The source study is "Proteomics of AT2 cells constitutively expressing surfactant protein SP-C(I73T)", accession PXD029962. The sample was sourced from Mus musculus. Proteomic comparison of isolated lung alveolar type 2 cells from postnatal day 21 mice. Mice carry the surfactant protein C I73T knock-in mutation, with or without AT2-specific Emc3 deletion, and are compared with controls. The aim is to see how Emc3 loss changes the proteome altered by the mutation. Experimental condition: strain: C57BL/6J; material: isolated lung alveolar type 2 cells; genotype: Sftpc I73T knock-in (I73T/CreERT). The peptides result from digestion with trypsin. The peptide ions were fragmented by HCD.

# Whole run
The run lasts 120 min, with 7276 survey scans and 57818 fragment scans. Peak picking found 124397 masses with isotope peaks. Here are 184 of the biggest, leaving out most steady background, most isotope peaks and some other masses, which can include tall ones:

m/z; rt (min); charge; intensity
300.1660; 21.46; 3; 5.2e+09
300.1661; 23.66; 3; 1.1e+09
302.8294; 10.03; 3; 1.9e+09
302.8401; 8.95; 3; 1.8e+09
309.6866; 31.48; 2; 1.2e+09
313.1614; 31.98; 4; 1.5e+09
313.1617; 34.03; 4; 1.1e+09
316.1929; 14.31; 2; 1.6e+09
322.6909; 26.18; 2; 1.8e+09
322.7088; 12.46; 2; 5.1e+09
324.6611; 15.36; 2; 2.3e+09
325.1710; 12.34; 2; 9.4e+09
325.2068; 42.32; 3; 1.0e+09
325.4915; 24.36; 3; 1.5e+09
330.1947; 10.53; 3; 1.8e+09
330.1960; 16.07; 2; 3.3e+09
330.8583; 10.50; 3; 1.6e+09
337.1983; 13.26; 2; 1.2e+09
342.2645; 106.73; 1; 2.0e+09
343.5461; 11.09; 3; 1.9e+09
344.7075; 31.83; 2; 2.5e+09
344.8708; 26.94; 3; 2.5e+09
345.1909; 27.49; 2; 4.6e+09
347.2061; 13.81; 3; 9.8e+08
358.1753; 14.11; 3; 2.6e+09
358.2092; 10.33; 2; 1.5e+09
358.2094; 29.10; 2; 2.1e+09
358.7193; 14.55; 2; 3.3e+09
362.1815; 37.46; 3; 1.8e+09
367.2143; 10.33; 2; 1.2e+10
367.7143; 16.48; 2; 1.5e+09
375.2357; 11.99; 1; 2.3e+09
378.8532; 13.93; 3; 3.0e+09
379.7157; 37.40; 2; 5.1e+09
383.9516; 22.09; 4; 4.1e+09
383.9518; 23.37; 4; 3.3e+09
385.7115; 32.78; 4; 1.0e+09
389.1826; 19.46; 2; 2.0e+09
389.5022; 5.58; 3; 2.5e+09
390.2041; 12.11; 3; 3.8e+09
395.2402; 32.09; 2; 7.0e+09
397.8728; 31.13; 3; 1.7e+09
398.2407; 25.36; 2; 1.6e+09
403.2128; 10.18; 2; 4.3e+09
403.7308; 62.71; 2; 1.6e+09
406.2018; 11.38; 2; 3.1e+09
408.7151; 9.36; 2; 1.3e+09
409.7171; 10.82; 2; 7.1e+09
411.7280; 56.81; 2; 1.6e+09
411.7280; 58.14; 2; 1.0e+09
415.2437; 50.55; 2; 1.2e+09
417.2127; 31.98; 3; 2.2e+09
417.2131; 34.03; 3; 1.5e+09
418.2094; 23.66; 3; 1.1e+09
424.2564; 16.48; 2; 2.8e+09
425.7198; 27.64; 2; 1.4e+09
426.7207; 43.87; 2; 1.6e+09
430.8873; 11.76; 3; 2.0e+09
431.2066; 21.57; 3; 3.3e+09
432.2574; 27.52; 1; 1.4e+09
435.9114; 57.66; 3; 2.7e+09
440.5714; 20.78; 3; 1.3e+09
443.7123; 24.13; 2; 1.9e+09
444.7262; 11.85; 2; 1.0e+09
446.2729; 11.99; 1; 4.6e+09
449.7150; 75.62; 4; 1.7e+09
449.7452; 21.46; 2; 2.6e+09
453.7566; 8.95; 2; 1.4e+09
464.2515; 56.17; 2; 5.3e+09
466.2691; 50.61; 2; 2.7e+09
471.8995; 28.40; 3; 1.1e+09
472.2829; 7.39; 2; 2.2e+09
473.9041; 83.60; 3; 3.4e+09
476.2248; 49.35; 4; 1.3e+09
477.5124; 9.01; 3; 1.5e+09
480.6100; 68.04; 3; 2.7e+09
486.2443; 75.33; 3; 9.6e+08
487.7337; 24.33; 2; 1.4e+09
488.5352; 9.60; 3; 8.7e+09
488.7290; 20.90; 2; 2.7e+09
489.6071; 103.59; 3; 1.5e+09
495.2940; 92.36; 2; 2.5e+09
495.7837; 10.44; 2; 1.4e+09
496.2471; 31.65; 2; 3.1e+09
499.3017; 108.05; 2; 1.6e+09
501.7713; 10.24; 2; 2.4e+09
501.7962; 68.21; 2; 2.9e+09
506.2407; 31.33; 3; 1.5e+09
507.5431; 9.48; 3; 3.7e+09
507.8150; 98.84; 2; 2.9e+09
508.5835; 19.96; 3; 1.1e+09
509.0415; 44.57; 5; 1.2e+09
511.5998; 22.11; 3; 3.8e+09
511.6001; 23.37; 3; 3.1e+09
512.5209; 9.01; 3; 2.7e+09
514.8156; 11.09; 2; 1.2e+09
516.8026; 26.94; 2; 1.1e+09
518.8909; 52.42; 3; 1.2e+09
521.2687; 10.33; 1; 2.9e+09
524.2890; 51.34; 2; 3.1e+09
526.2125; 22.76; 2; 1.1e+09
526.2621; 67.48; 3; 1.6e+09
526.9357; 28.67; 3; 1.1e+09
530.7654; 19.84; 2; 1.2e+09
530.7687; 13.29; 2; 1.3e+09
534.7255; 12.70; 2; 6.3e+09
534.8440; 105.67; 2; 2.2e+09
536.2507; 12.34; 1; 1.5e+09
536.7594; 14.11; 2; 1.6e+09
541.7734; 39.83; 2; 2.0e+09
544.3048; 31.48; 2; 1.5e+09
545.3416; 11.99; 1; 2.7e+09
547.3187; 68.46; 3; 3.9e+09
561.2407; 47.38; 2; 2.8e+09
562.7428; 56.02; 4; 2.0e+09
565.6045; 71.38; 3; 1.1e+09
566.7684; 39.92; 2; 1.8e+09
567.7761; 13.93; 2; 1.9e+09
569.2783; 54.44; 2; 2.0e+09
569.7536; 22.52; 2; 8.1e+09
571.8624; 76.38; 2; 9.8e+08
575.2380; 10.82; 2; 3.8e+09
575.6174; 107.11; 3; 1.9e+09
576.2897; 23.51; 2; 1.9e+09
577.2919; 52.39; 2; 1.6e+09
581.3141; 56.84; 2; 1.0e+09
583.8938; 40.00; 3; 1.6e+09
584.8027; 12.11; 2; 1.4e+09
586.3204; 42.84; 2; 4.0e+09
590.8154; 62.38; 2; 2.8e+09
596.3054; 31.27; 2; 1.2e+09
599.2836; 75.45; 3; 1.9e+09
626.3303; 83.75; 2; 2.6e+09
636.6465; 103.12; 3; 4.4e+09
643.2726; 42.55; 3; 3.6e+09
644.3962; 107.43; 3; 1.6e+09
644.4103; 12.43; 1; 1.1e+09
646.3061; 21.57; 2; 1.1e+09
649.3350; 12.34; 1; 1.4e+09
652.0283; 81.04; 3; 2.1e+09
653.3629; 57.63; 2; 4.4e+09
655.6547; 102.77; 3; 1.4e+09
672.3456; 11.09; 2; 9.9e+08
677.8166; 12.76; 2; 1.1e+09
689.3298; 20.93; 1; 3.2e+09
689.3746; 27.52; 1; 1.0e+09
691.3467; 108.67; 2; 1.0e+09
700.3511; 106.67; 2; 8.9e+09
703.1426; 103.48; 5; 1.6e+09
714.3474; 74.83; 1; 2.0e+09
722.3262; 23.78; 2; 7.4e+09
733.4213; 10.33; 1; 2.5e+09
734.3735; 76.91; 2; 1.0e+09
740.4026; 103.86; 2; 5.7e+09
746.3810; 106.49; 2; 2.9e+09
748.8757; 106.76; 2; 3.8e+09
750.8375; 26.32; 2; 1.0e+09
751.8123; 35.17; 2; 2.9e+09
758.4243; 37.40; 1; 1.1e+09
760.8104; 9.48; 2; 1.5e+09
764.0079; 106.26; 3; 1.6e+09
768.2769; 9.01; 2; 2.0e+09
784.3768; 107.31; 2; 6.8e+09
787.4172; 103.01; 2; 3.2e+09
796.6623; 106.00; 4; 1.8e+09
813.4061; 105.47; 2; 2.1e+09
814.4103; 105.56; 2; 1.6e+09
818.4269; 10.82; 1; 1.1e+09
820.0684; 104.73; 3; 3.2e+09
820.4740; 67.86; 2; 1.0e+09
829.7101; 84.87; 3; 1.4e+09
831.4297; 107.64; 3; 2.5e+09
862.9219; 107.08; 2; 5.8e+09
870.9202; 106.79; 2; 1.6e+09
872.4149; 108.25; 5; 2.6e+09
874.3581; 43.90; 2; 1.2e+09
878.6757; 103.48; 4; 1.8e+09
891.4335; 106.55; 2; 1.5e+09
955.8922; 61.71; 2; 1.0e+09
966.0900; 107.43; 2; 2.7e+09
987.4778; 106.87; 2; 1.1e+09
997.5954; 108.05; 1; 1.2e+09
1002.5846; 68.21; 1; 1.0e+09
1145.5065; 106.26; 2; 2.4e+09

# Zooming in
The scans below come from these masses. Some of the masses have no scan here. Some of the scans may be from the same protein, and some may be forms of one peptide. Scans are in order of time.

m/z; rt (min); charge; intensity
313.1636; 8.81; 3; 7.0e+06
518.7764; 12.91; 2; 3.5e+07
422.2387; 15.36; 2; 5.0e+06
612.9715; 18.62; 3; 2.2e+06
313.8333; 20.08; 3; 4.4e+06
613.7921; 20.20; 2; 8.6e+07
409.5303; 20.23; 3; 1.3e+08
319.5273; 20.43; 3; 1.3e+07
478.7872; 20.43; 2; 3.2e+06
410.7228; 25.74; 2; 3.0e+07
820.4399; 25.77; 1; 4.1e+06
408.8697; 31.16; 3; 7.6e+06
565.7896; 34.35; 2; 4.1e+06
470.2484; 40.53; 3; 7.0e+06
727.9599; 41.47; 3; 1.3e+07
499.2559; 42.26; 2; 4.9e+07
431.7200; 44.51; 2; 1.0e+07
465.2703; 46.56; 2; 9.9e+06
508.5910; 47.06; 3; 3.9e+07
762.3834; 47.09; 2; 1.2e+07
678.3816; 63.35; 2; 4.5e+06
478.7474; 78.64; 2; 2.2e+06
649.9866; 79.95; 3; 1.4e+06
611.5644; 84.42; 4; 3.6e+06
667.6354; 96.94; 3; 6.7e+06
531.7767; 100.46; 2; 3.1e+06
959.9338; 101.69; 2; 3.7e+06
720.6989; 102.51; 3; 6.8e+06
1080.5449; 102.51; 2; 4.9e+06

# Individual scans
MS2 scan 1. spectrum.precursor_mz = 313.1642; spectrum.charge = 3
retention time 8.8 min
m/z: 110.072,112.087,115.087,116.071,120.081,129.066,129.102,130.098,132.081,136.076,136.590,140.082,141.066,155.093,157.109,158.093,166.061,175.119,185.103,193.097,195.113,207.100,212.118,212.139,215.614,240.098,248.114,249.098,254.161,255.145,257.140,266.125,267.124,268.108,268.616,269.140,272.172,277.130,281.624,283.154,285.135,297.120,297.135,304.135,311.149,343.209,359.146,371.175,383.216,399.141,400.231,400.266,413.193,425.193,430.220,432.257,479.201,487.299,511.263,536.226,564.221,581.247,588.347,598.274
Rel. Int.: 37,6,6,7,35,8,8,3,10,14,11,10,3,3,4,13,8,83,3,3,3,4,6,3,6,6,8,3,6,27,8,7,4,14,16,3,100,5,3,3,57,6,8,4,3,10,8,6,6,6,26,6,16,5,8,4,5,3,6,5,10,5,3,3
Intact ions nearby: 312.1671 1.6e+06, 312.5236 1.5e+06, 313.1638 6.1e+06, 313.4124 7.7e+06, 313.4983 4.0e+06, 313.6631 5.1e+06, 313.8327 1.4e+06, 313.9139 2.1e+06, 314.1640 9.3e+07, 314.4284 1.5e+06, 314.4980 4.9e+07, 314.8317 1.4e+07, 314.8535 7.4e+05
Interpreted peaks:
  175.119 y1 +R
  400.266 y3 +PK
  487.299 y4 +S
  588.347 y5 +T
  157.109 y1-H2O
  158.093 y1-NH3
  112.087 Imm-R-NH3
  136.076 Imm-Y
Candidate: EGYTSPKR (low) or EGYTSKPR (low)
The peaks leave doubt about the order of one residue pair.
From: Prolyl endopeptidase (Prep, Q9QUR6), if the peptide is right

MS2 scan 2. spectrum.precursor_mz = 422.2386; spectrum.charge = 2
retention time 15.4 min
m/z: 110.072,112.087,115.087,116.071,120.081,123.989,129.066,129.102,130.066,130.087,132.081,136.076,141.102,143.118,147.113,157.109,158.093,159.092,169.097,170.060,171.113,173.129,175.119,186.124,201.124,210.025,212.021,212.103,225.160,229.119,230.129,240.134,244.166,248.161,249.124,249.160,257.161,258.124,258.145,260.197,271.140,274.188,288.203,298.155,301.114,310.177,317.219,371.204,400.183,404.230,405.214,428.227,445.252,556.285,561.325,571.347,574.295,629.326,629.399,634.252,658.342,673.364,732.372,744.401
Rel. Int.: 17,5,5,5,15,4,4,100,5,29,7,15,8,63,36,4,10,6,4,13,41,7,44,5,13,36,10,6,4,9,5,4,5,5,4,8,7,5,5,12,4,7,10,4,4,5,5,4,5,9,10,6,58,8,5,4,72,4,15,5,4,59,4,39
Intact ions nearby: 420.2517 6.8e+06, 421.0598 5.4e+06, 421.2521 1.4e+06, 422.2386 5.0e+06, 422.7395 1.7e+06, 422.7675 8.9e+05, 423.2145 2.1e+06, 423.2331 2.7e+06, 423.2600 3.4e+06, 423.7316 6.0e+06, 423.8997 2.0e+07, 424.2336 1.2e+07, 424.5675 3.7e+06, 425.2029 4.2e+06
Interpreted peaks:
  175.119 y1 +R
  274.188 y2 +V
  445.252 y4 +GN
  574.295 y5 +E
  673.364 y6 +V
  744.401 y7 +A
  171.113 b2 +VA
  157.109 y1-H2O
  158.093 y1-NH3
  257.161 y2-NH3
  371.204 y3-NH3
  428.227 y4-NH3
  556.285 y5-H2O
  143.118 a2
  201.124 internal-VE-CO
  229.119 internal-VE
  271.140 internal-GNV
  301.114 internal-EGN
  400.183 internal-VEGN
  112.087 Imm-R-NH3
Candidate: VAVEGNVR (very high)
From: Rho guanine nucleotide exchange factor 16 (Arhgef16, Q3U5C8)

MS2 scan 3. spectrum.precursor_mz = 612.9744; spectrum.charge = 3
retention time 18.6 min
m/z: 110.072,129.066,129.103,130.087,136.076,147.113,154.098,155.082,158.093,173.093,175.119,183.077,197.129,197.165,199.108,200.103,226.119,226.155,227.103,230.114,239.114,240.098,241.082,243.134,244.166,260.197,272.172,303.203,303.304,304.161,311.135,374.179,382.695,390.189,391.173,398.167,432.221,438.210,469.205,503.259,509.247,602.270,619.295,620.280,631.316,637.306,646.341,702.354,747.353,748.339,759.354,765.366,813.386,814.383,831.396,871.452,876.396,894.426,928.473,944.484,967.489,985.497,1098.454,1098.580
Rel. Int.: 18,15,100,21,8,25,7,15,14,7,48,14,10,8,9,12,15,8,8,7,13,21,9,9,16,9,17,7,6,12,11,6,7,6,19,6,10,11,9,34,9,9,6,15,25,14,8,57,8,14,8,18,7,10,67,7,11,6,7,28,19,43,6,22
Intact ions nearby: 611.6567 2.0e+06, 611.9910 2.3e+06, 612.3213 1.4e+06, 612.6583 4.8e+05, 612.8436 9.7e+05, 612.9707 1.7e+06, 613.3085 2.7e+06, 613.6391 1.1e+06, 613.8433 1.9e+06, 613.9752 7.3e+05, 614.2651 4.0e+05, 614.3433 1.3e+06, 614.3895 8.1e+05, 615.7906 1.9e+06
Interpreted peaks:
  175.119 y1 +R
  304.161 y2 +E
  432.221 y3 +Q
  503.259 y4 +A
  631.316 y5 +Q
  702.354 y6 +A
  831.396 y7 +E
  944.484 y8 +L
  200.103 b2 +QA
  509.247 b5 +AHT
  637.306 b6 +Q
  765.366 b7 +Q
  158.093 y1-NH3
  813.386 y7-H2O
  183.077 b2-NH3
  390.189 b4-H2O
  391.173 b4-NH3
  619.295 b6-H2O
  620.280 b6-NH3
  747.353 b7-H2O
  748.339 b7-NH3
  374.179 b7-H2O²⁺
  876.396 b8-NH3
  438.210 b8-H2O²⁺
  230.114 internal-TQ
  239.114 internal-HT
  243.134 internal-LE
  110.072 Imm-H
Candidate: QAAHTQQQLEAQAQER (very high)
From: Pericentrin (Pcnt, P48725)

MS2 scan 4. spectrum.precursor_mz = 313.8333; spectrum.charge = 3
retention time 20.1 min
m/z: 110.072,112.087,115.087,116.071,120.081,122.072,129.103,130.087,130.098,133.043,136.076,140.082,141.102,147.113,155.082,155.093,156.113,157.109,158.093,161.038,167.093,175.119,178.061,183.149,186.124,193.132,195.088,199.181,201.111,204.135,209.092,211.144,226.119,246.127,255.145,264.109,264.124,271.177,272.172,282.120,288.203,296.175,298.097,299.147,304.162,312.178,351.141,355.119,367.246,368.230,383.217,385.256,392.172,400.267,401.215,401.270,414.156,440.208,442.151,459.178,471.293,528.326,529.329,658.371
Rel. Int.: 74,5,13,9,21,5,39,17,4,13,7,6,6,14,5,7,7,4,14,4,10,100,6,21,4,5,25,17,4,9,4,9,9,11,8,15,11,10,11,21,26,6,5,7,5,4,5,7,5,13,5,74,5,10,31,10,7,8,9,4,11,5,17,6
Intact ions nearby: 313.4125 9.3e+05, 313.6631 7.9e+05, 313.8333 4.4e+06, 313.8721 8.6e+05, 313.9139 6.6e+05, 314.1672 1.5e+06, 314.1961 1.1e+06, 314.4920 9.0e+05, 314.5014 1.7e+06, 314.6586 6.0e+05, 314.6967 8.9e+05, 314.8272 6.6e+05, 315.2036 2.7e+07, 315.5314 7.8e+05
Interpreted peaks:
  175.119 y1 +R
  288.203 y2 +L
  385.256 y3 +P
  193.132 y3²⁺
  658.371 y5 +C[Carbamidomethyl]I
  282.120 b3 +SGH
  442.151 b4 +C[Carbamidomethyl]
  157.109 y1-H2O
  158.093 y1-NH3
  271.177 y2-NH3
  367.246 y3-H2O
  368.230 y3-NH3
  264.109 b3-H2O
  414.156 a4
  167.093 internal-GH-CO
  183.149 internal-IP-CO
  195.088 internal-GH
  211.144 internal-IP
  298.097 internal-HC[Carbamidomethyl]
  355.119 internal-GHC[Carbamidomethyl]
  110.072 Imm-H
  112.087 Imm-R-NH3
  133.043 Imm-C(cam)
Candidate: SGHC[Carbamidomethyl]IPLR (very high)
From: Prolow-density lipoprotein receptor-related protein 1 (Lrp1, Q91ZX7)

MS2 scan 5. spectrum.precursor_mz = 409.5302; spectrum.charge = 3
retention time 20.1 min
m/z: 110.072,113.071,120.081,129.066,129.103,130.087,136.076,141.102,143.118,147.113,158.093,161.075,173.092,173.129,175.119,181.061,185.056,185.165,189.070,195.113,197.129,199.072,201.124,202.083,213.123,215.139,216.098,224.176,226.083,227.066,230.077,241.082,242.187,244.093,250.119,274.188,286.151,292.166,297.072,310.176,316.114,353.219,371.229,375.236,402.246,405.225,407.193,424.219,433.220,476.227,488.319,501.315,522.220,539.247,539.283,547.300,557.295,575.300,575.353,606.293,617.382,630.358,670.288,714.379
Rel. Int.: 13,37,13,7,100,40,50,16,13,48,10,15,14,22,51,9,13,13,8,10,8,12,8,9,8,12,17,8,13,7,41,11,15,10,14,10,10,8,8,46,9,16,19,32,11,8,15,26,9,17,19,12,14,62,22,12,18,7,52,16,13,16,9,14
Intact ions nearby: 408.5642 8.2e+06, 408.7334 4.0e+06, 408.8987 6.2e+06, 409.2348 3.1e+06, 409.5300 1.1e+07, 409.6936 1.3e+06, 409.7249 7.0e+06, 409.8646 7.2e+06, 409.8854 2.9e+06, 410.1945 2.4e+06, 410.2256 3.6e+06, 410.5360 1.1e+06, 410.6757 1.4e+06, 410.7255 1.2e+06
Interpreted peaks:
  147.113 y1 +K
  310.176 y2 +Y
  424.219 y3 +N
  539.247 y4 +D
  670.288 y5 +M
  242.187 b2 +KL
  371.229 b3 +E
  557.295 b5 +EG
  129.103 y1-H2O
  130.087 y1-NH3
  292.166 y2-H2O
  407.193 y3-NH3
  522.220 y4-NH3
  224.176 b2-H2O
  353.219 b3-H2O
  539.283 b5-H2O
  316.114 internal-EEG
  136.076 Imm-Y
Candidate: KLEEGMDNYK (very high)
From: Glutathione S-transferase omega-1 (Gsto1, O09131)

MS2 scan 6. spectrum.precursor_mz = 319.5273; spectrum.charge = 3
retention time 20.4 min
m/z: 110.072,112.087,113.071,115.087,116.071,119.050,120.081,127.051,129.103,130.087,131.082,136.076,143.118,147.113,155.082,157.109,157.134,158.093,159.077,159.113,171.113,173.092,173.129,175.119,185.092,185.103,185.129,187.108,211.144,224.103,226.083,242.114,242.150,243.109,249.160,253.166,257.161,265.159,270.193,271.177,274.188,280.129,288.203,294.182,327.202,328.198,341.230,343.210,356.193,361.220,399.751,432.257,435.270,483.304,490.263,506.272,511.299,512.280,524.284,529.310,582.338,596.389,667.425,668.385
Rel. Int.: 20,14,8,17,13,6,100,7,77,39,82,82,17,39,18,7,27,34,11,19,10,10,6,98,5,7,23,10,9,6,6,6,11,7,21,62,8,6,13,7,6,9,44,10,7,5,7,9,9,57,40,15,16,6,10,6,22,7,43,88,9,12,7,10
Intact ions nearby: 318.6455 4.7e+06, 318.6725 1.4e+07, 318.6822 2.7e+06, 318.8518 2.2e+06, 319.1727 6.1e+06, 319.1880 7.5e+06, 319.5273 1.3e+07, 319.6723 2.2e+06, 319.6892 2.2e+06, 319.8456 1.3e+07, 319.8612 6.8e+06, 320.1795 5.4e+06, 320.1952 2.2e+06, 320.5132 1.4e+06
Interpreted peaks:
  175.119 y1 +R
  288.203 y2 +L
  432.257 y4 +SG
  529.310 y5 +P
  265.159 y5²⁺
  343.210 y6²⁺ +R
  399.751 y7²⁺ +L
  435.270 y8²⁺ +A
  159.077 b2 +SA
  157.109 y1-H2O
  158.093 y1-NH3
  270.193 y2-H2O
  271.177 y2-NH3
  328.198 y3-NH3
  511.299 y5-H2O
  512.280 y5-NH3
  668.385 y6-NH3
  131.082 a2
  224.103 internal-PSG-H2O
  242.114 internal-PSG
  341.230 internal-ALR
  112.087 Imm-R-NH3
Candidate: SALRPSGLR (very high)
From: Serine hydroxymethyltransferase, cytosolic (Shmt1, P50431)

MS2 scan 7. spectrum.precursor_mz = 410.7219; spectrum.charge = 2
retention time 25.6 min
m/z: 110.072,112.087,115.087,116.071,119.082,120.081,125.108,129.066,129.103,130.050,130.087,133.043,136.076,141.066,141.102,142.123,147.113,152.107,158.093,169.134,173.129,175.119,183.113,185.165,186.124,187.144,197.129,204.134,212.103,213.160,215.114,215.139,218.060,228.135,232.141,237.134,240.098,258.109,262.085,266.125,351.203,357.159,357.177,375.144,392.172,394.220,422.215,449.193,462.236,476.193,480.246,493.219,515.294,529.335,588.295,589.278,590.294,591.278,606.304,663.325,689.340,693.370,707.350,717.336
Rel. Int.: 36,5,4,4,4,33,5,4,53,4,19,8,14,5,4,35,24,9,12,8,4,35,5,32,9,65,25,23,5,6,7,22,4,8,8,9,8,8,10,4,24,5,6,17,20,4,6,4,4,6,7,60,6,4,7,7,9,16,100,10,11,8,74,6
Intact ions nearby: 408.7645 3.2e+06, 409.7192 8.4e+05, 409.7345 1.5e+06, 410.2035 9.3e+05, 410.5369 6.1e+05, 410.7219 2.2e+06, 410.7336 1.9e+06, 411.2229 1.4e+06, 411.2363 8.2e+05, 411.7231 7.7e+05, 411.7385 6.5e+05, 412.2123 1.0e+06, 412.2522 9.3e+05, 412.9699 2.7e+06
Interpreted peaks:
  175.119 y1 +R
  232.141 y2 +G
  392.172 y3 +C[Carbamidomethyl]
  493.219 y4 +T
  606.304 y5 +L
  707.350 y6 +T
  215.139 b2 +IT
  158.093 y1-NH3
  215.114 y2-NH3
  375.144 y3-NH3
  476.193 y4-NH3
  588.295 y5-H2O
  589.278 y5-NH3
  689.340 y6-H2O
  197.129 b2-H2O
  187.144 a2
  218.060 internal-C[Carbamidomethyl]G
  262.085 internal-TC[Carbamidomethyl]
  112.087 Imm-R-NH3
  133.043 Imm-C(cam)
Candidate: ITLTC[Carbamidomethyl]GR (very high)
From: Coatomer subunit delta (Arcn1, Q5XJY5)

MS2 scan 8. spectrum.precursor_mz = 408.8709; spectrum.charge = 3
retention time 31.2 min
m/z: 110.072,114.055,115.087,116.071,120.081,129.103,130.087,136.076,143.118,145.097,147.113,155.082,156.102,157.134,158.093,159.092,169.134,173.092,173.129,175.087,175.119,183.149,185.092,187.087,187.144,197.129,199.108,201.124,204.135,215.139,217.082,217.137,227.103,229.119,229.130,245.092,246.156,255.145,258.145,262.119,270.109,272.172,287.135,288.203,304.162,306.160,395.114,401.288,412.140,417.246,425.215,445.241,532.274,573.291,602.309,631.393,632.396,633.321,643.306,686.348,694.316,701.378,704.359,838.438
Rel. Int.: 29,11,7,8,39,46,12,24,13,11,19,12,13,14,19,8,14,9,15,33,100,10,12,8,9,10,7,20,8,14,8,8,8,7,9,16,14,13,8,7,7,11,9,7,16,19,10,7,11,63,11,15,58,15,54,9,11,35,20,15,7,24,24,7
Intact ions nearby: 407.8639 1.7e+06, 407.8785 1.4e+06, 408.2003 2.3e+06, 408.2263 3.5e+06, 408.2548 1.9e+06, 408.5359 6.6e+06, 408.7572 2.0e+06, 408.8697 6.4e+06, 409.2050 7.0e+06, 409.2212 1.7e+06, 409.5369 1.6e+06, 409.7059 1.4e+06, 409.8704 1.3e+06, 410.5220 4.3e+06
Interpreted peaks: nothing assigned
Candidate: not identified

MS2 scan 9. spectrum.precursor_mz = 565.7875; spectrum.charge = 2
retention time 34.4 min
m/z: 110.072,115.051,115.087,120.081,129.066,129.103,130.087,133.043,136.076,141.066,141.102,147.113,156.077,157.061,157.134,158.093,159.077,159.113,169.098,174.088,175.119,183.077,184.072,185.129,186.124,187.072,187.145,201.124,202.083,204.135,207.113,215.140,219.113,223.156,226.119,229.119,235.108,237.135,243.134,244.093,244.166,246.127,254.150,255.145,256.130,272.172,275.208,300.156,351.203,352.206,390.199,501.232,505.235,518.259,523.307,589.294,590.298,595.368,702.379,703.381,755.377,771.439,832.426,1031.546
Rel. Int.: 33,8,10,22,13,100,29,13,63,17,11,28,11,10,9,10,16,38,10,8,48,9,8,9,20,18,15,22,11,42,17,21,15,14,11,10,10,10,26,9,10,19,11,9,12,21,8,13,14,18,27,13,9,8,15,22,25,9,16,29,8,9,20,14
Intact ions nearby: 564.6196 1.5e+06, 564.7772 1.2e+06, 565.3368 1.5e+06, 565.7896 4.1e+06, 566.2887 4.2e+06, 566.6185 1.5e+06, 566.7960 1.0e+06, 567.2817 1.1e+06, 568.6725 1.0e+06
Interpreted peaks:
  147.113 y1 +K
  204.135 y2 +G
  390.199 y4 +GE
  518.259 y5 +Q
  589.294 y6 +A
  702.379 y7 +L
  187.072 b2 +AD
  300.156 b3 +L
  129.103 y1-H2O
  130.087 y1-NH3
  186.124 y2-H2O
  501.232 y5-NH3
  159.077 a2
  244.093 internal-GEG
Candidate: ADLELAQGEGK (very high)
From: Pericentrin (Pcnt, P48725)

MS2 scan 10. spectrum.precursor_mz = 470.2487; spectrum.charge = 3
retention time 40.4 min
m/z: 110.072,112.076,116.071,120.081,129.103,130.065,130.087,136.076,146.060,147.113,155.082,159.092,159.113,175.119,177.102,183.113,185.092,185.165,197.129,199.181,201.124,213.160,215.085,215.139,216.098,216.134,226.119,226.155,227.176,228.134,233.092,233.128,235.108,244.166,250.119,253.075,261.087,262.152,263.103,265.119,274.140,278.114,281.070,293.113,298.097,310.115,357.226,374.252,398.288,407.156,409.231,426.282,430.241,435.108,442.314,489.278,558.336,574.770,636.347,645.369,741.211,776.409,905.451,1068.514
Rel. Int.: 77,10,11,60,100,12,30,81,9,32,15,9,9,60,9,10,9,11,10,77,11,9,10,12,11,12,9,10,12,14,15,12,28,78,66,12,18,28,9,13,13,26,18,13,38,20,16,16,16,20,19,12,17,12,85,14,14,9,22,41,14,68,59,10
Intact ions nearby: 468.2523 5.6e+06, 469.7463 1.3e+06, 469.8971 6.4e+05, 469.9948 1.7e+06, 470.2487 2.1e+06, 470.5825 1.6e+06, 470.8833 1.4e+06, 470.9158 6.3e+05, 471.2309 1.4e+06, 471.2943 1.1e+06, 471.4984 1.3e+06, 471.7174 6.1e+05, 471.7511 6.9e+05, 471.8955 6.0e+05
Interpreted peaks:
  274.140 y3 +PSA
  430.241 y4 +R
  558.336 y5 +K
  645.369 y6 +S
  776.409 y7 +M
  905.451 y8 +E
  1068.514 y9 +Y
  227.176 b2 +LI
  199.181 a2
  407.156 internal-NYE
  136.076 Imm-Y
Candidate: LINYEMSKRPSA (very high)
From: Mitochondrial pyruvate carrier 1 (Mpc1, P63030)

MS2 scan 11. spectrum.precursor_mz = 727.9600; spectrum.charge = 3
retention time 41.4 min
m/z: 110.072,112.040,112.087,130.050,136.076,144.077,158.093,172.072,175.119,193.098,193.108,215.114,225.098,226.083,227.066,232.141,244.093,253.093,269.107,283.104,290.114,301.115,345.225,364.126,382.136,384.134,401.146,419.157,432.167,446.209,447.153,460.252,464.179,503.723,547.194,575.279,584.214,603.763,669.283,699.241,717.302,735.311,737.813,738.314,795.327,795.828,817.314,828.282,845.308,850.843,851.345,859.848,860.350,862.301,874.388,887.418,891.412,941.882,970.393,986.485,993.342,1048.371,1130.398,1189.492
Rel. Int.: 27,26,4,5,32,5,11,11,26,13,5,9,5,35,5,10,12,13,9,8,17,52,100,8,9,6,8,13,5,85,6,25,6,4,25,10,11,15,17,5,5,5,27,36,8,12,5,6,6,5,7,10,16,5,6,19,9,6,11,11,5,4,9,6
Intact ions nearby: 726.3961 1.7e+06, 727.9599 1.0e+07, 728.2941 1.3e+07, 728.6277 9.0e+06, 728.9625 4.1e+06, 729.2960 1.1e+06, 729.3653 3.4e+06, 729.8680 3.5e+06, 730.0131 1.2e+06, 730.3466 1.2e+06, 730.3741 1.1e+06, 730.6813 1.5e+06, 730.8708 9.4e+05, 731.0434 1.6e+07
Interpreted peaks:
  175.119 y1 +R
  232.141 y2 +G
  345.225 y3 +I
  460.252 y4 +D
  575.279 y5 +D
  891.412 y7 +C[Carbamidomethyl]R
  446.209 y7²⁺
  503.723 y8²⁺ +D
  603.763 y10²⁺ +AE
  669.283 y11²⁺ +M
  737.813 y12²⁺ +H
  795.327 y13²⁺ +D
  859.848 y14²⁺ +E
  130.050 b1 +[Acetyl]-S
  244.093 b2 +N
  301.115 b3 +G
  464.179 b4 +Y
  845.308 b7 +EDH
  158.093 y1-NH3
  215.114 y2-NH3
  874.388 y7-NH3
  1189.492 y10-NH3
  850.843 y14-H2O²⁺
  226.083 b2-H2O
  227.066 b2-NH3
  283.104 b3-H2O
  447.153 b4-NH3
  828.282 b7-NH3
  817.314 a7
  144.077 internal-NG-CO
  172.072 internal-NG
  225.098 internal-DH-CO
  253.093 internal-DH
  269.107 internal-HM
  364.126 internal-EDH-H2O
  382.136 internal-EDH
  384.134 internal-DHM
  432.167 internal-DC[Carbamidomethyl]R
  547.194 internal-DC[Carbamidomethyl]RD
  110.072 Imm-H
  112.087 Imm-R-NH3
  136.076 Imm-Y
  738.314 y12²⁺ isotope
  795.828 y13²⁺ isotope
  851.345 y14-H2O²⁺ isotope
  860.350 y14²⁺ isotope
Candidate: [Acetyl]-SNGYEDHMAEDC[Carbamidomethyl]RDDIGR (very high)
From: ELAV-like protein 1 (Elavl1, P70372)

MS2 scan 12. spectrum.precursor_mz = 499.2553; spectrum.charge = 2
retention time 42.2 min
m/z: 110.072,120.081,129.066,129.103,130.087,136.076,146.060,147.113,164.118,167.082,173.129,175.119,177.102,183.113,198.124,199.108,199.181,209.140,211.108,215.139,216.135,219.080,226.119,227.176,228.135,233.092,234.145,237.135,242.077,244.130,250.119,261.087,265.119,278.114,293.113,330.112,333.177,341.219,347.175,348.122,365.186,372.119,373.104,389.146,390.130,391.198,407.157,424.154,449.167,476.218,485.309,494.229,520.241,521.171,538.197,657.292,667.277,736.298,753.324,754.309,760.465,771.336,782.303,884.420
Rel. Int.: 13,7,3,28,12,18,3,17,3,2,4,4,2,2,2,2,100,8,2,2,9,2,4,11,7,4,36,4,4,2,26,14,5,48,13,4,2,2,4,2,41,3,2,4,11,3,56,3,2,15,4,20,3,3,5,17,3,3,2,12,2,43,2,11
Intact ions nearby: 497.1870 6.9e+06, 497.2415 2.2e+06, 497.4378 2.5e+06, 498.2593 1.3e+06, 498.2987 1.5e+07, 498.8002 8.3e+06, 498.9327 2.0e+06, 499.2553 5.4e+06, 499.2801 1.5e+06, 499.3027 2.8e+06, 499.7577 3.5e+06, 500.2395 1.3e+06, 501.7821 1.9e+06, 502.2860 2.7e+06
Compared with scan 10, the neutral mass is about 411.23 Da lighter. The peaks in common include scan 10's b2. Moved by the same mass: that scan's y5 to 147.113 (y1 here), y6 to 234.145 (y2 here), y7 to 365.186 (y3 here), y8 to 494.229 (y4 here), y9 to 657.292 (y5 here).
Interpreted peaks:
  147.113 y1 +K
  234.145 y2 +S
  365.186 y3 +M
  494.229 y4 +E
  657.292 y5 +Y
  771.336 y6 +N
  884.420 y7 +I
  227.176 b2 +LI
  341.219 b3 +N
  129.103 y1-H2O
  130.087 y1-NH3
  216.135 y2-H2O
  347.175 y3-H2O
  476.218 y4-H2O
  753.324 y6-H2O
  754.309 y6-NH3
  199.181 a2
  219.080 internal-MS
  228.135 internal-IN
  250.119 internal-NY-CO
  265.119 internal-YE-CO
  278.114 internal-NY
  293.113 internal-YE
  330.112 internal-EMS-H2O
  348.122 internal-EMS
  389.146 internal-NYE-H2O
  391.198 internal-INY
  407.157 internal-NYE
  424.154 internal-YEM
  520.241 internal-INYE
  538.197 internal-NYEM
  136.076 Imm-Y
Candidate: LINYEMSK (very high)
From: Mitochondrial pyruvate carrier 1 (Mpc1, P63030)

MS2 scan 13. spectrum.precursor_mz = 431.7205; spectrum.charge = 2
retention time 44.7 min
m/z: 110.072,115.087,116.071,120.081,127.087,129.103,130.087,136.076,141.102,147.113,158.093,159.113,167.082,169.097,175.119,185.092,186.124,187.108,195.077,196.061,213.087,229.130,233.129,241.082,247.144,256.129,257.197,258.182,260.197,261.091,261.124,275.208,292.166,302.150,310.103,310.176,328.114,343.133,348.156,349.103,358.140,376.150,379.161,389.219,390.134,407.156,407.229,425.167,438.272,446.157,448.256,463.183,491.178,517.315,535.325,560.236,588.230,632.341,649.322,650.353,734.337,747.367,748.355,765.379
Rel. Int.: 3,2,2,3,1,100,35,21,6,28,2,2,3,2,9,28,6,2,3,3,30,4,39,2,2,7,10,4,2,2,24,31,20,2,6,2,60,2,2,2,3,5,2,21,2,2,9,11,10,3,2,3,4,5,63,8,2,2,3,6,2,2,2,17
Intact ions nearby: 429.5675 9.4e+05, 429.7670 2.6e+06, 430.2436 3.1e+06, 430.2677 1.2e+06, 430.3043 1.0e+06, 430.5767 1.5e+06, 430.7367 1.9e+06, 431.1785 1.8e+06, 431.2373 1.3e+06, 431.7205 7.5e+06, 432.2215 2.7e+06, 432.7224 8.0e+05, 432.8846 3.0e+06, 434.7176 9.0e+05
Interpreted peaks:
  147.113 y1 +K
  275.208 y2 +K
  438.272 y3 +Y
  535.325 y4 +P
  650.353 y5 +D
  765.379 y6 +D
  213.087 b2 +PD
  328.114 b3 +D
  425.167 b4 +P
  588.230 b5 +Y
  129.103 y1-H2O
  130.087 y1-NH3
  257.197 y2-H2O
  258.182 y2-NH3
  517.315 y4-H2O
  632.341 y5-H2O
  747.367 y6-H2O
  748.355 y6-NH3
  195.077 b2-H2O
  310.103 b3-H2O
  407.156 b4-H2O
  185.092 a2
  560.236 a5
  233.129 internal-PY-CO
  261.124 internal-PY
  292.166 internal-YK
  376.150 internal-DPY
  389.219 internal-PYK
  491.178 internal-DDPY
  136.076 Imm-Y
Candidate: PDDPYKK (very high)
From: Glutathione S-transferase omega-1 (Gsto1, O09131)

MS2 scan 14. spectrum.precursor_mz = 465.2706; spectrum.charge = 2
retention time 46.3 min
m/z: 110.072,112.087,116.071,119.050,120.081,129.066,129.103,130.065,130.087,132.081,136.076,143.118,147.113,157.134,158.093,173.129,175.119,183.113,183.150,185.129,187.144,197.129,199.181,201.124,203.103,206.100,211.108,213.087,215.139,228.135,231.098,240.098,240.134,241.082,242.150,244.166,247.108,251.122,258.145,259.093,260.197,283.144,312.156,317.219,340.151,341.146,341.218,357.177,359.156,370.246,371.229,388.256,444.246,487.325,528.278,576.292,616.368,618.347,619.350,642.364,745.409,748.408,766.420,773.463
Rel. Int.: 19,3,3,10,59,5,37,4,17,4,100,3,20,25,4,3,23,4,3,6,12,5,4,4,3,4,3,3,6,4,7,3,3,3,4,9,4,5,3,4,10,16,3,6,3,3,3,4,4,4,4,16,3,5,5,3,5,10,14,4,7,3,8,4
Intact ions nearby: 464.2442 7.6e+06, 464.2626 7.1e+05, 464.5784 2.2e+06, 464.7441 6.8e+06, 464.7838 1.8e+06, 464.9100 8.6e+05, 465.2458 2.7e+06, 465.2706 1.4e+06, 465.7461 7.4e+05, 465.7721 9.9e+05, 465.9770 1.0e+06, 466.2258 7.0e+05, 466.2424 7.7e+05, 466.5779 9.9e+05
Interpreted peaks:
  147.113 y1 +K
  260.197 y2 +L
  388.256 y3 +Q
  487.325 y4 +V
  244.166 y4²⁺
  616.368 y5 +E
  745.409 y6 +E
  185.129 b2 +AL
  129.103 y1-H2O
  130.087 y1-NH3
  370.246 y3-H2O
  371.229 y3-NH3
  157.134 a2
  341.218 internal-VQL
  357.177 internal-EVQ
Candidate: ALEEVQLK (very high)
From: ATP-binding cassette sub-family C member 4 (Abcc4, E9Q236)

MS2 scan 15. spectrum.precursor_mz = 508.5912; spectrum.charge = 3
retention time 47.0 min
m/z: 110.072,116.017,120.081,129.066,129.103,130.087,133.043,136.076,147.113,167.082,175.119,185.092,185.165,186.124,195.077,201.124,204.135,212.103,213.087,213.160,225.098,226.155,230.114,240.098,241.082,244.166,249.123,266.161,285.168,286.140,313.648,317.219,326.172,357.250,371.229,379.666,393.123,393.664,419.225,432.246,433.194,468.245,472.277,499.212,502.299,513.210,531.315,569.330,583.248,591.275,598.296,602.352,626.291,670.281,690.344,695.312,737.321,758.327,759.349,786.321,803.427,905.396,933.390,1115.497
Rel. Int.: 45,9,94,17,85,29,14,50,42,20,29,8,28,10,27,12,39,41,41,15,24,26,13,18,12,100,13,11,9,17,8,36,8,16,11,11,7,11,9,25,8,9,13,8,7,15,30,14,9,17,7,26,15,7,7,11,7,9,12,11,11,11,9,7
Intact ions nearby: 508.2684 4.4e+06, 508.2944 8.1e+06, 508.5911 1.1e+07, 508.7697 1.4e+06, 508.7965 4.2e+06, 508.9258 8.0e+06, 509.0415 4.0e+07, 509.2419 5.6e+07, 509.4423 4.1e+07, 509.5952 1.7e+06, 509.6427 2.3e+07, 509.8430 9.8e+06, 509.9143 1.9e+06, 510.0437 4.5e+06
Interpreted peaks:
  147.113 y1 +K
  204.135 y2 +G
  317.219 y3 +L
  432.246 y4 +D
  531.315 y5 +V
  266.161 y5²⁺
  602.352 y6 +A
  371.229 b3 +KLE
  759.349 b6 +NC[Carbamidomethyl]N
  129.103 y1-H2O
  130.087 y1-NH3
  186.124 y2-H2O
  468.245 b4-NH3
  286.140 internal-AVD
  133.043 Imm-C(cam)
  136.076 Imm-Y
Candidate: KLENC[Carbamidomethyl]NYAVDLGK (very high)
From: Plastin-2 (Lcp1, Q61233)

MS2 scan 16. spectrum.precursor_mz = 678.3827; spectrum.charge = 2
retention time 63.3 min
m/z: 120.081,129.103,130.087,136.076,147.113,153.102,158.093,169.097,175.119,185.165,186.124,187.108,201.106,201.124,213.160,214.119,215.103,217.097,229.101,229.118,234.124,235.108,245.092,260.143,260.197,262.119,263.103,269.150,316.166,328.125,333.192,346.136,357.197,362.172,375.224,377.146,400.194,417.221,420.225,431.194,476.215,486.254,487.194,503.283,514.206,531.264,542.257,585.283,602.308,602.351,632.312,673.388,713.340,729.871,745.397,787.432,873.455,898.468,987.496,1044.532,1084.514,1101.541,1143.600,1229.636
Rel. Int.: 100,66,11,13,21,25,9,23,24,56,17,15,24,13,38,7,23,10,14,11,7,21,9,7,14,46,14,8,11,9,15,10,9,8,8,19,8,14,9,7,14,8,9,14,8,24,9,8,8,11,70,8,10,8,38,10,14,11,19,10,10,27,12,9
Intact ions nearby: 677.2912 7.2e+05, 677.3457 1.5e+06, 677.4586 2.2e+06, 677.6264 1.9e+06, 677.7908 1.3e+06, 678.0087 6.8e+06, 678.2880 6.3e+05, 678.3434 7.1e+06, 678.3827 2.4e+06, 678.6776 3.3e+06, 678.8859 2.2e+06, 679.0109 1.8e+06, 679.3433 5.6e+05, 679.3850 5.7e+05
Interpreted peaks:
  147.113 y1 +K
  260.197 y2 +L
  375.224 y3 +D
  503.283 y4 +Q
  602.351 y5 +V
  673.388 y6 +A
  787.432 y7 +N
  1044.532 y9 +EQ
  1143.600 y10 +V
  213.160 b2 +LV
  129.103 y1-H2O
  130.087 y1-NH3
  486.254 y4-NH3
  898.468 y8-NH3
  185.165 a2
Candidate: LVVEQNAVQDLK (very high)
From: Pericentrin (Pcnt, P48725)

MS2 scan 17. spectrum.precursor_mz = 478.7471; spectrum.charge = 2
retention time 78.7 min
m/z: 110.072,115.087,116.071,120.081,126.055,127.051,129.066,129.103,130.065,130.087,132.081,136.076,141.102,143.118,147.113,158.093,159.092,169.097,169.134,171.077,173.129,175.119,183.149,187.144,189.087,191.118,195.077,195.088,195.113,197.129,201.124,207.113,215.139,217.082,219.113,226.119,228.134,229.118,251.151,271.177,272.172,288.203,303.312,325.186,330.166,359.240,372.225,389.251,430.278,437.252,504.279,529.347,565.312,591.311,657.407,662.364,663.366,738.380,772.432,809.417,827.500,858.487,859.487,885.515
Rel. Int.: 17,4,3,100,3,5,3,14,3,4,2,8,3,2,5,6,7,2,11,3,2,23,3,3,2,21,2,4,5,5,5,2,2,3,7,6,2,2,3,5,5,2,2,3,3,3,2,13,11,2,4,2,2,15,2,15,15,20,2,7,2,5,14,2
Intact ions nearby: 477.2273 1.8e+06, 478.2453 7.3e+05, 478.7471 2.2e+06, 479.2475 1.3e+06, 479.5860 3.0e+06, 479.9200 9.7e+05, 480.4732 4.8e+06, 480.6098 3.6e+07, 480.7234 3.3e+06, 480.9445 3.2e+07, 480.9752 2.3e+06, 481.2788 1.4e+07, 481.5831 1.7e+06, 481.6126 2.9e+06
Interpreted peaks:
  175.119 y1 +R
  288.203 y2 +L
  389.251 y3 +T
  504.279 y4 +D
  591.311 y5 +S
  738.380 y6 +F
  809.417 y7 +A
  219.113 b2 +FA
  158.093 y1-NH3
  271.177 y2-NH3
  372.225 y3-NH3
  191.118 a2
  187.144 internal-TL-CO
  189.087 internal-DT-CO
  197.129 internal-TL-H2O
  215.139 internal-TL
  217.082 internal-DT
  330.166 internal-DTL
  120.081 Imm-F
Candidate: FAFSDTLR (very high)
From: Laminin subunit alpha-3 (Lama3, Q61789)
Looks chimeric with: GNWGHLDQVAALR (3+), giving y3 359.240, y4 430.278, y5 529.347, y6 657.407, y7 772.432, y8 885.515

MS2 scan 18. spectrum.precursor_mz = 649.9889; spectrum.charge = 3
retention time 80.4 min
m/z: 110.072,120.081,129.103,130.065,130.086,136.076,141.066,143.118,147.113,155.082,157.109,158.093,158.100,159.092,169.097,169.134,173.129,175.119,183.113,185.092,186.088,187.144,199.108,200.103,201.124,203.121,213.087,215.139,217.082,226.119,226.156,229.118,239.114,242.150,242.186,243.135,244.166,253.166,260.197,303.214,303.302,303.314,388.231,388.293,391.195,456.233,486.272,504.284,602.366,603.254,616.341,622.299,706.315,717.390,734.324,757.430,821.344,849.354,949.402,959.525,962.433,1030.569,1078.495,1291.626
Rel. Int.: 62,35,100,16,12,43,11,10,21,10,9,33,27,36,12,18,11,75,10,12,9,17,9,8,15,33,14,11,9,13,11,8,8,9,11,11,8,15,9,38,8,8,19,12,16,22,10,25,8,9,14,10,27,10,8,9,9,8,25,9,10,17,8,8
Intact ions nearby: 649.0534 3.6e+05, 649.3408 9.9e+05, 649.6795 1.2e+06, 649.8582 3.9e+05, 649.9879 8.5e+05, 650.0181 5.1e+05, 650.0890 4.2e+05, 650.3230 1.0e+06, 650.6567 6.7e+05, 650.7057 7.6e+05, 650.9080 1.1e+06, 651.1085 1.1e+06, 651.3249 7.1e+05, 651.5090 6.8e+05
Interpreted peaks:
  175.119 y1 +R
  391.195 y3 +SE
  706.315 y5 +WE
  821.344 y6 +D
  949.402 y7 +Q
  1291.626 y10 +TLK
  186.088 b2 +NA
  157.109 y1-H2O
  158.093 a2
  159.092 Imm-W
Candidate: NAQTIETLKQDWESER (high)
From: Pericentrin (Pcnt, P48725)

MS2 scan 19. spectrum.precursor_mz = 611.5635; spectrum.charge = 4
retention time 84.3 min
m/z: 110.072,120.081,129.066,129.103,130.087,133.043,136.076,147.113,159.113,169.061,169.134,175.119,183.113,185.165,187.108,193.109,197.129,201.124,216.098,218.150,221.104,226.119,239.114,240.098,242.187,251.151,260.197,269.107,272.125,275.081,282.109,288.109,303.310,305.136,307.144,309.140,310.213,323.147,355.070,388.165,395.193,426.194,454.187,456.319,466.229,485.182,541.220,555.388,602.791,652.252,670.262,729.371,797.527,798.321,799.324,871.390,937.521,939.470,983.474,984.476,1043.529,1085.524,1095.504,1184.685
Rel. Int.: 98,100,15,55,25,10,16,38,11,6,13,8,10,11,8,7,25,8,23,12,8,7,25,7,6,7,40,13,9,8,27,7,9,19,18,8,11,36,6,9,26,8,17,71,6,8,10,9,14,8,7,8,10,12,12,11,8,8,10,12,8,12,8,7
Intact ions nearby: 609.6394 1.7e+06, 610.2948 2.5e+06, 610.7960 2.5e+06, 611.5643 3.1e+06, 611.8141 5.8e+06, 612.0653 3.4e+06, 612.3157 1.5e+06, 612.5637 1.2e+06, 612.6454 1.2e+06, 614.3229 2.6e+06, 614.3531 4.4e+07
Interpreted peaks:
  147.113 y1 +K
  260.197 y2 +L
  456.319 y4 +PV
  555.388 y5 +V
  797.527 y7 +NK
  1184.685 y10 +NC[Carbamidomethyl]L
  323.147 b3 +GQH
  454.187 b4 +M
  541.220 b5 +S
  670.262 b6 +E
  798.321 b7 +Q
  129.103 y1-H2O
  130.087 y1-NH3
  242.187 y2-H2O
  169.061 b2-NH3
  305.136 b3-H2O
  652.252 b6-H2O
  426.194 a4
  169.134 internal-VP-CO
  197.129 internal-VP
  216.098 internal-SQ
  269.107 internal-HM
  275.081 internal-NC[Carbamidomethyl]
  310.213 internal-PVL
  388.165 internal-NC[Carbamidomethyl]L
  485.182 internal-HMSE
  110.072 Imm-H
  120.081 Imm-F
  133.043 Imm-C(cam)
  799.324 b7 isotope
Candidate: GQHMSEQFSQVNC[Carbamidomethyl]LNKVPVLK (very high)
From: Glutathione S-transferase theta-2 (Gstt2, Q61133)

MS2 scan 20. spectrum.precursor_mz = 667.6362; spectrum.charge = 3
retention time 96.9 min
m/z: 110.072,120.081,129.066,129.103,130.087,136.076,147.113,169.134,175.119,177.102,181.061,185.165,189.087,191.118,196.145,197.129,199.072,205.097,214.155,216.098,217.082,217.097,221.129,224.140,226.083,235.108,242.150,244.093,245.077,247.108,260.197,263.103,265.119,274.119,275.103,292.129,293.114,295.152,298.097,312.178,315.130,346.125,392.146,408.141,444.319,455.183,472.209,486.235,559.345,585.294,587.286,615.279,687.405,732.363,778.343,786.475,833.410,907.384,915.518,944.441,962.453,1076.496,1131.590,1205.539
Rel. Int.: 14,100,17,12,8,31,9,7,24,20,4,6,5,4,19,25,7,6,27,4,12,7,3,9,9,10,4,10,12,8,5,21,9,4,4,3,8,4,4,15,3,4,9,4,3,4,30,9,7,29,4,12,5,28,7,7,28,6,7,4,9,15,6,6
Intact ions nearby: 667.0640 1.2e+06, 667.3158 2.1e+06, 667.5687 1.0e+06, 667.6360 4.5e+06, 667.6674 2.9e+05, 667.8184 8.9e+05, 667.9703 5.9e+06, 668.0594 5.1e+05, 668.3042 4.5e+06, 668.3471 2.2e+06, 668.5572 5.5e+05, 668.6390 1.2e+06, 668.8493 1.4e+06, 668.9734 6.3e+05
Interpreted peaks:
  175.119 y1 +R
  312.178 y2 +H
  472.209 y3 +C[Carbamidomethyl]
  585.294 y4 +L
  732.363 y5 +F
  833.410 y6 +T
  962.453 y7 +E
  1076.496 y8 +N
  1205.539 y9 +E
  242.150 b2 +QI
  295.152 y2-NH3
  455.183 y3-NH3
  944.441 y7-H2O
  224.140 b2-H2O
  486.235 b4-H2O
  615.279 b5-H2O
  778.343 b6-H2O
  907.384 b7-H2O
  214.155 a2
  216.098 internal-EN-CO
  217.082 internal-DE-CO
  226.083 internal-EN-H2O
  235.108 internal-FD-CO
  244.093 internal-EN
  245.077 internal-DE
  263.103 internal-FD
  265.119 internal-EY-CO
  275.103 internal-EY-H2O
  293.114 internal-EY
  298.097 internal-C[Carbamidomethyl]H
  392.146 internal-FDE
  408.141 internal-DEY
  110.072 Imm-H
  120.081 Imm-F
  136.076 Imm-Y
Candidate: QIFDEYENETFLC[Carbamidomethyl]HR (very high)
From: MOB-like protein phocein (Mob4, Q6PEB6)
Looks chimeric with: GFSEEVQDALIK (2+), giving y1 147.113, b2 205.097, y2 260.197, b3 292.129, y4 444.319, y5 559.345, y6 687.405, y7 786.475, y8 915.518, y10 1131.590

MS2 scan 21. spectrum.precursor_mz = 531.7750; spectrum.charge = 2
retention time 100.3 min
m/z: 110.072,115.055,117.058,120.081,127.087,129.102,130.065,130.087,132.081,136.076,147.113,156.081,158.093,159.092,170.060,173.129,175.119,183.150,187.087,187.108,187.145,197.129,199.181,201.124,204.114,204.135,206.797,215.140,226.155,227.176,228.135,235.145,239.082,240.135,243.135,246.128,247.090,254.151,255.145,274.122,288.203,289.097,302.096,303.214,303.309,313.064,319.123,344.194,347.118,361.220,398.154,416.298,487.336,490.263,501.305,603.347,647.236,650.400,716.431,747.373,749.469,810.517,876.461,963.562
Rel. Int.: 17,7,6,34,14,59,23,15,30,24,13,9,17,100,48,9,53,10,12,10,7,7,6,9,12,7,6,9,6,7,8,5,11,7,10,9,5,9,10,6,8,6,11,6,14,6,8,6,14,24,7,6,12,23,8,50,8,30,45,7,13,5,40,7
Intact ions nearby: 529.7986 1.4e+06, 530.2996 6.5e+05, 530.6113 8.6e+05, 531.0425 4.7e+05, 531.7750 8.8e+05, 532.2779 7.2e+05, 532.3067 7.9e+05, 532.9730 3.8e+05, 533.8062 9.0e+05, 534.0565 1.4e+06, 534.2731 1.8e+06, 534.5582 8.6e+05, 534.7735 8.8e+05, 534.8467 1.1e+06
Interpreted peaks:
  175.119 y1 +R
  361.220 y3 +SV
  490.263 y4 +E
  603.347 y5 +L
  716.431 y6 +I
  876.461 y7 +C[Carbamidomethyl]
  347.118 b2 +WC[Carbamidomethyl]
  158.093 y1-NH3
  344.194 y3-NH3
  319.123 a2
  159.092 Imm-W
Candidate: WC[Carbamidomethyl]ILESVR (very high)
From: 24-hydroxycholesterol 7-alpha-hydroxylase (Cyp39a1, Q9JKJ9)

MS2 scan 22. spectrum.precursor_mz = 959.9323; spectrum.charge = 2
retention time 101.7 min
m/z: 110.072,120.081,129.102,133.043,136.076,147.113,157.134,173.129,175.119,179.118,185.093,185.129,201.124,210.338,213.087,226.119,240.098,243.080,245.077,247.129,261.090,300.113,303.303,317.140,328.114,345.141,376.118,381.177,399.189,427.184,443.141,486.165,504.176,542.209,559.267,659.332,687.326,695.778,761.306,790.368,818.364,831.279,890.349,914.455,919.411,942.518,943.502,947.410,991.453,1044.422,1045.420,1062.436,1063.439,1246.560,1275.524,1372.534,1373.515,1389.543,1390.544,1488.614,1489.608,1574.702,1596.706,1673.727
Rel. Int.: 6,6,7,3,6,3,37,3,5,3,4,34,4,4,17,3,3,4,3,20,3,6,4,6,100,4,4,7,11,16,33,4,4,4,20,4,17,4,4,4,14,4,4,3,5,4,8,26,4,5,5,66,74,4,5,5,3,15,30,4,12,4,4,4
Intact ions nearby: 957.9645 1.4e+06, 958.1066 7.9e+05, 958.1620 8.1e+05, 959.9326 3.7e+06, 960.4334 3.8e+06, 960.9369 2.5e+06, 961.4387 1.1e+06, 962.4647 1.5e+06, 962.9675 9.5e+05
Interpreted peaks:
  247.129 y2 +LD
  317.140 b2 +C[Carbamidomethyl]R
  559.267 b4 +LE
  687.326 b5 +Q
  818.364 b6 +M
  947.410 b7 +E
  1062.436 b8 +D
  1389.543 b11 +PDD
  1488.614 b12 +V
  300.113 b2-NH3
  1044.422 b8-H2O
  133.043 a1
  659.332 a5
  790.368 a6
  919.411 a7
  328.114 internal-DPD
  376.118 internal-MED
  427.184 internal-PDDV
  443.141 internal-DPDD
  504.176 internal-QMED
  1045.420 b8-H2O isotope
  1063.439 b8 isotope
Candidate: C[Carbamidomethyl]RLEQMEDPDDVIALD (very high)
From: SUMO-activating enzyme subunit 2 (Uba2, Q9Z1F9)

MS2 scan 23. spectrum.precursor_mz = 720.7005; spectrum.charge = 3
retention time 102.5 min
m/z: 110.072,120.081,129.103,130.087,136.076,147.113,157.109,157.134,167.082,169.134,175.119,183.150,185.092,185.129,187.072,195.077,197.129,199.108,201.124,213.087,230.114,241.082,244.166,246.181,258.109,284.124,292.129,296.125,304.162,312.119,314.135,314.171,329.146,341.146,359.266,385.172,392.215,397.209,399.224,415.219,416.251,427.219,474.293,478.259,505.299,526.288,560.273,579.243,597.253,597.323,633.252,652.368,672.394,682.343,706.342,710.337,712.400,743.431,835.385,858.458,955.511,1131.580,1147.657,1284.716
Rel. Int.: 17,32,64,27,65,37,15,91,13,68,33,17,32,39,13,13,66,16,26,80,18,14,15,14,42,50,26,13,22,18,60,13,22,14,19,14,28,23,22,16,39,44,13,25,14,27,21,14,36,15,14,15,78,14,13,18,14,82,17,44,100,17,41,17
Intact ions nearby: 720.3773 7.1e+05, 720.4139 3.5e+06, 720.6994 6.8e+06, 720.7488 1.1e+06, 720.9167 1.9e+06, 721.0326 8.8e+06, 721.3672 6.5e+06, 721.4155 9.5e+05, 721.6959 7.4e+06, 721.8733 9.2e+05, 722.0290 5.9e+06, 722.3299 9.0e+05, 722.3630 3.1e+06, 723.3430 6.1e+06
Interpreted peaks:
  147.113 y1 +K
  246.181 y2 +V
  359.266 y3 +L
  474.293 y4 +D
  672.394 y6 +PT
  743.431 y7 +A
  858.458 y8 +D
  955.511 y9 +P
  478.259 y9²⁺
  185.129 b2 +AI
  314.171 b3 +E
  415.219 b4 +T
  706.342 b6 +YQ
  835.385 b7 +E
  129.103 y1-H2O
  130.087 y1-NH3
  526.288 y10-NH3²⁺
  397.209 b4-H2O
  560.273 b5-H2O
  157.134 a2
  258.109 internal-AAD
  284.124 internal-PDA
  296.125 internal-PTD-H2O
  314.135 internal-PTD
  329.146 internal-QEA
  385.172 internal-DAPT
  427.219 internal-PTDL
  597.253 internal-PDAPTD
  136.076 Imm-Y
Candidate: AIETYQEAADLPDAPTDLVK (very high)
From: Aspartyl/asparaginyl beta-hydroxylase (Asph, Q8BSY0)

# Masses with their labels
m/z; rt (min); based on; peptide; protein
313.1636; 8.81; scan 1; EGYTSPKR (uncertain); Prep, if the peptide is right
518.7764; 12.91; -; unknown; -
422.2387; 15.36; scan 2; VAVEGNVR; Arhgef16
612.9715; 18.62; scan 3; QAAHTQQQLEAQAQER; Pcnt
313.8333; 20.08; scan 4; SGHC[Carbamidomethyl]IPLR; Lrp1
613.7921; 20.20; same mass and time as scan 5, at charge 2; KLEEGMDNYK; Gsto1
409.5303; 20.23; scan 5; KLEEGMDNYK; Gsto1
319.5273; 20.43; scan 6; SALRPSGLR; Shmt1
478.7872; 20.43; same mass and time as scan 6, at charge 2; SALRPSGLR; Shmt1
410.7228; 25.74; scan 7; ITLTC[Carbamidomethyl]GR; Arcn1
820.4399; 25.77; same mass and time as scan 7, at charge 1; ITLTC[Carbamidomethyl]GR; Arcn1
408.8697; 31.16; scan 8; unknown; -
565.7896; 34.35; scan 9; ADLELAQGEGK; Pcnt
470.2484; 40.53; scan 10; LINYEMSKRPSA; Mpc1
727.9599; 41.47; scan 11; [Acetyl]-SNGYEDHMAEDC[Carbamidomethyl]RDDIGR; Elavl1
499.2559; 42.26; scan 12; LINYEMSK; Mpc1
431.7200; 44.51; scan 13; PDDPYKK; Gsto1
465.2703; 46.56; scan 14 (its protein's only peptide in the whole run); ALEEVQLK; Abcc4 (rests on one peptide)
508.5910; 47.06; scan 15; KLENC[Carbamidomethyl]NYAVDLGK; Lcp1
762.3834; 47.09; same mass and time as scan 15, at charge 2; KLENC[Carbamidomethyl]NYAVDLGK; Lcp1
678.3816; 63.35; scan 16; LVVEQNAVQDLK; Pcnt
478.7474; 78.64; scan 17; FAFSDTLR; Lama3
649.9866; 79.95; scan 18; NAQTIETLKQDWESER; Pcnt
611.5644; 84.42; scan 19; GQHMSEQFSQVNC[Carbamidomethyl]LNKVPVLK; Gstt2
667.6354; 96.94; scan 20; QIFDEYENETFLC[Carbamidomethyl]HR; Mob4
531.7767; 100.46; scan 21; WC[Carbamidomethyl]ILESVR; Cyp39a1
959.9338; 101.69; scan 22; C[Carbamidomethyl]RLEQMEDPDDVIALD; Uba2
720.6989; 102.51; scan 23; AIETYQEAADLPDAPTDLVK; Asph
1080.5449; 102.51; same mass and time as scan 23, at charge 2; AIETYQEAADLPDAPTDLVK; Asph

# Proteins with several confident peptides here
- Scans 3, 9, 16 and 18: 4 peptides of Pericentrin (Pcnt, P48725). These scans cover residues 212-227, 920-930, 2240-2251 and 2455-2470 of its 2898 residues.
- Scans 5 and 13: 2 peptides of Glutathione S-transferase omega-1 (Gsto1, O09131). These scans cover residues 104-110 and 152-161 of its 240 residues.
- Scans 10 and 12: 2 peptides of Mitochondrial pyruvate carrier 1 (Mpc1, P63030). These scans cover residues 98-109 of its 109 residues.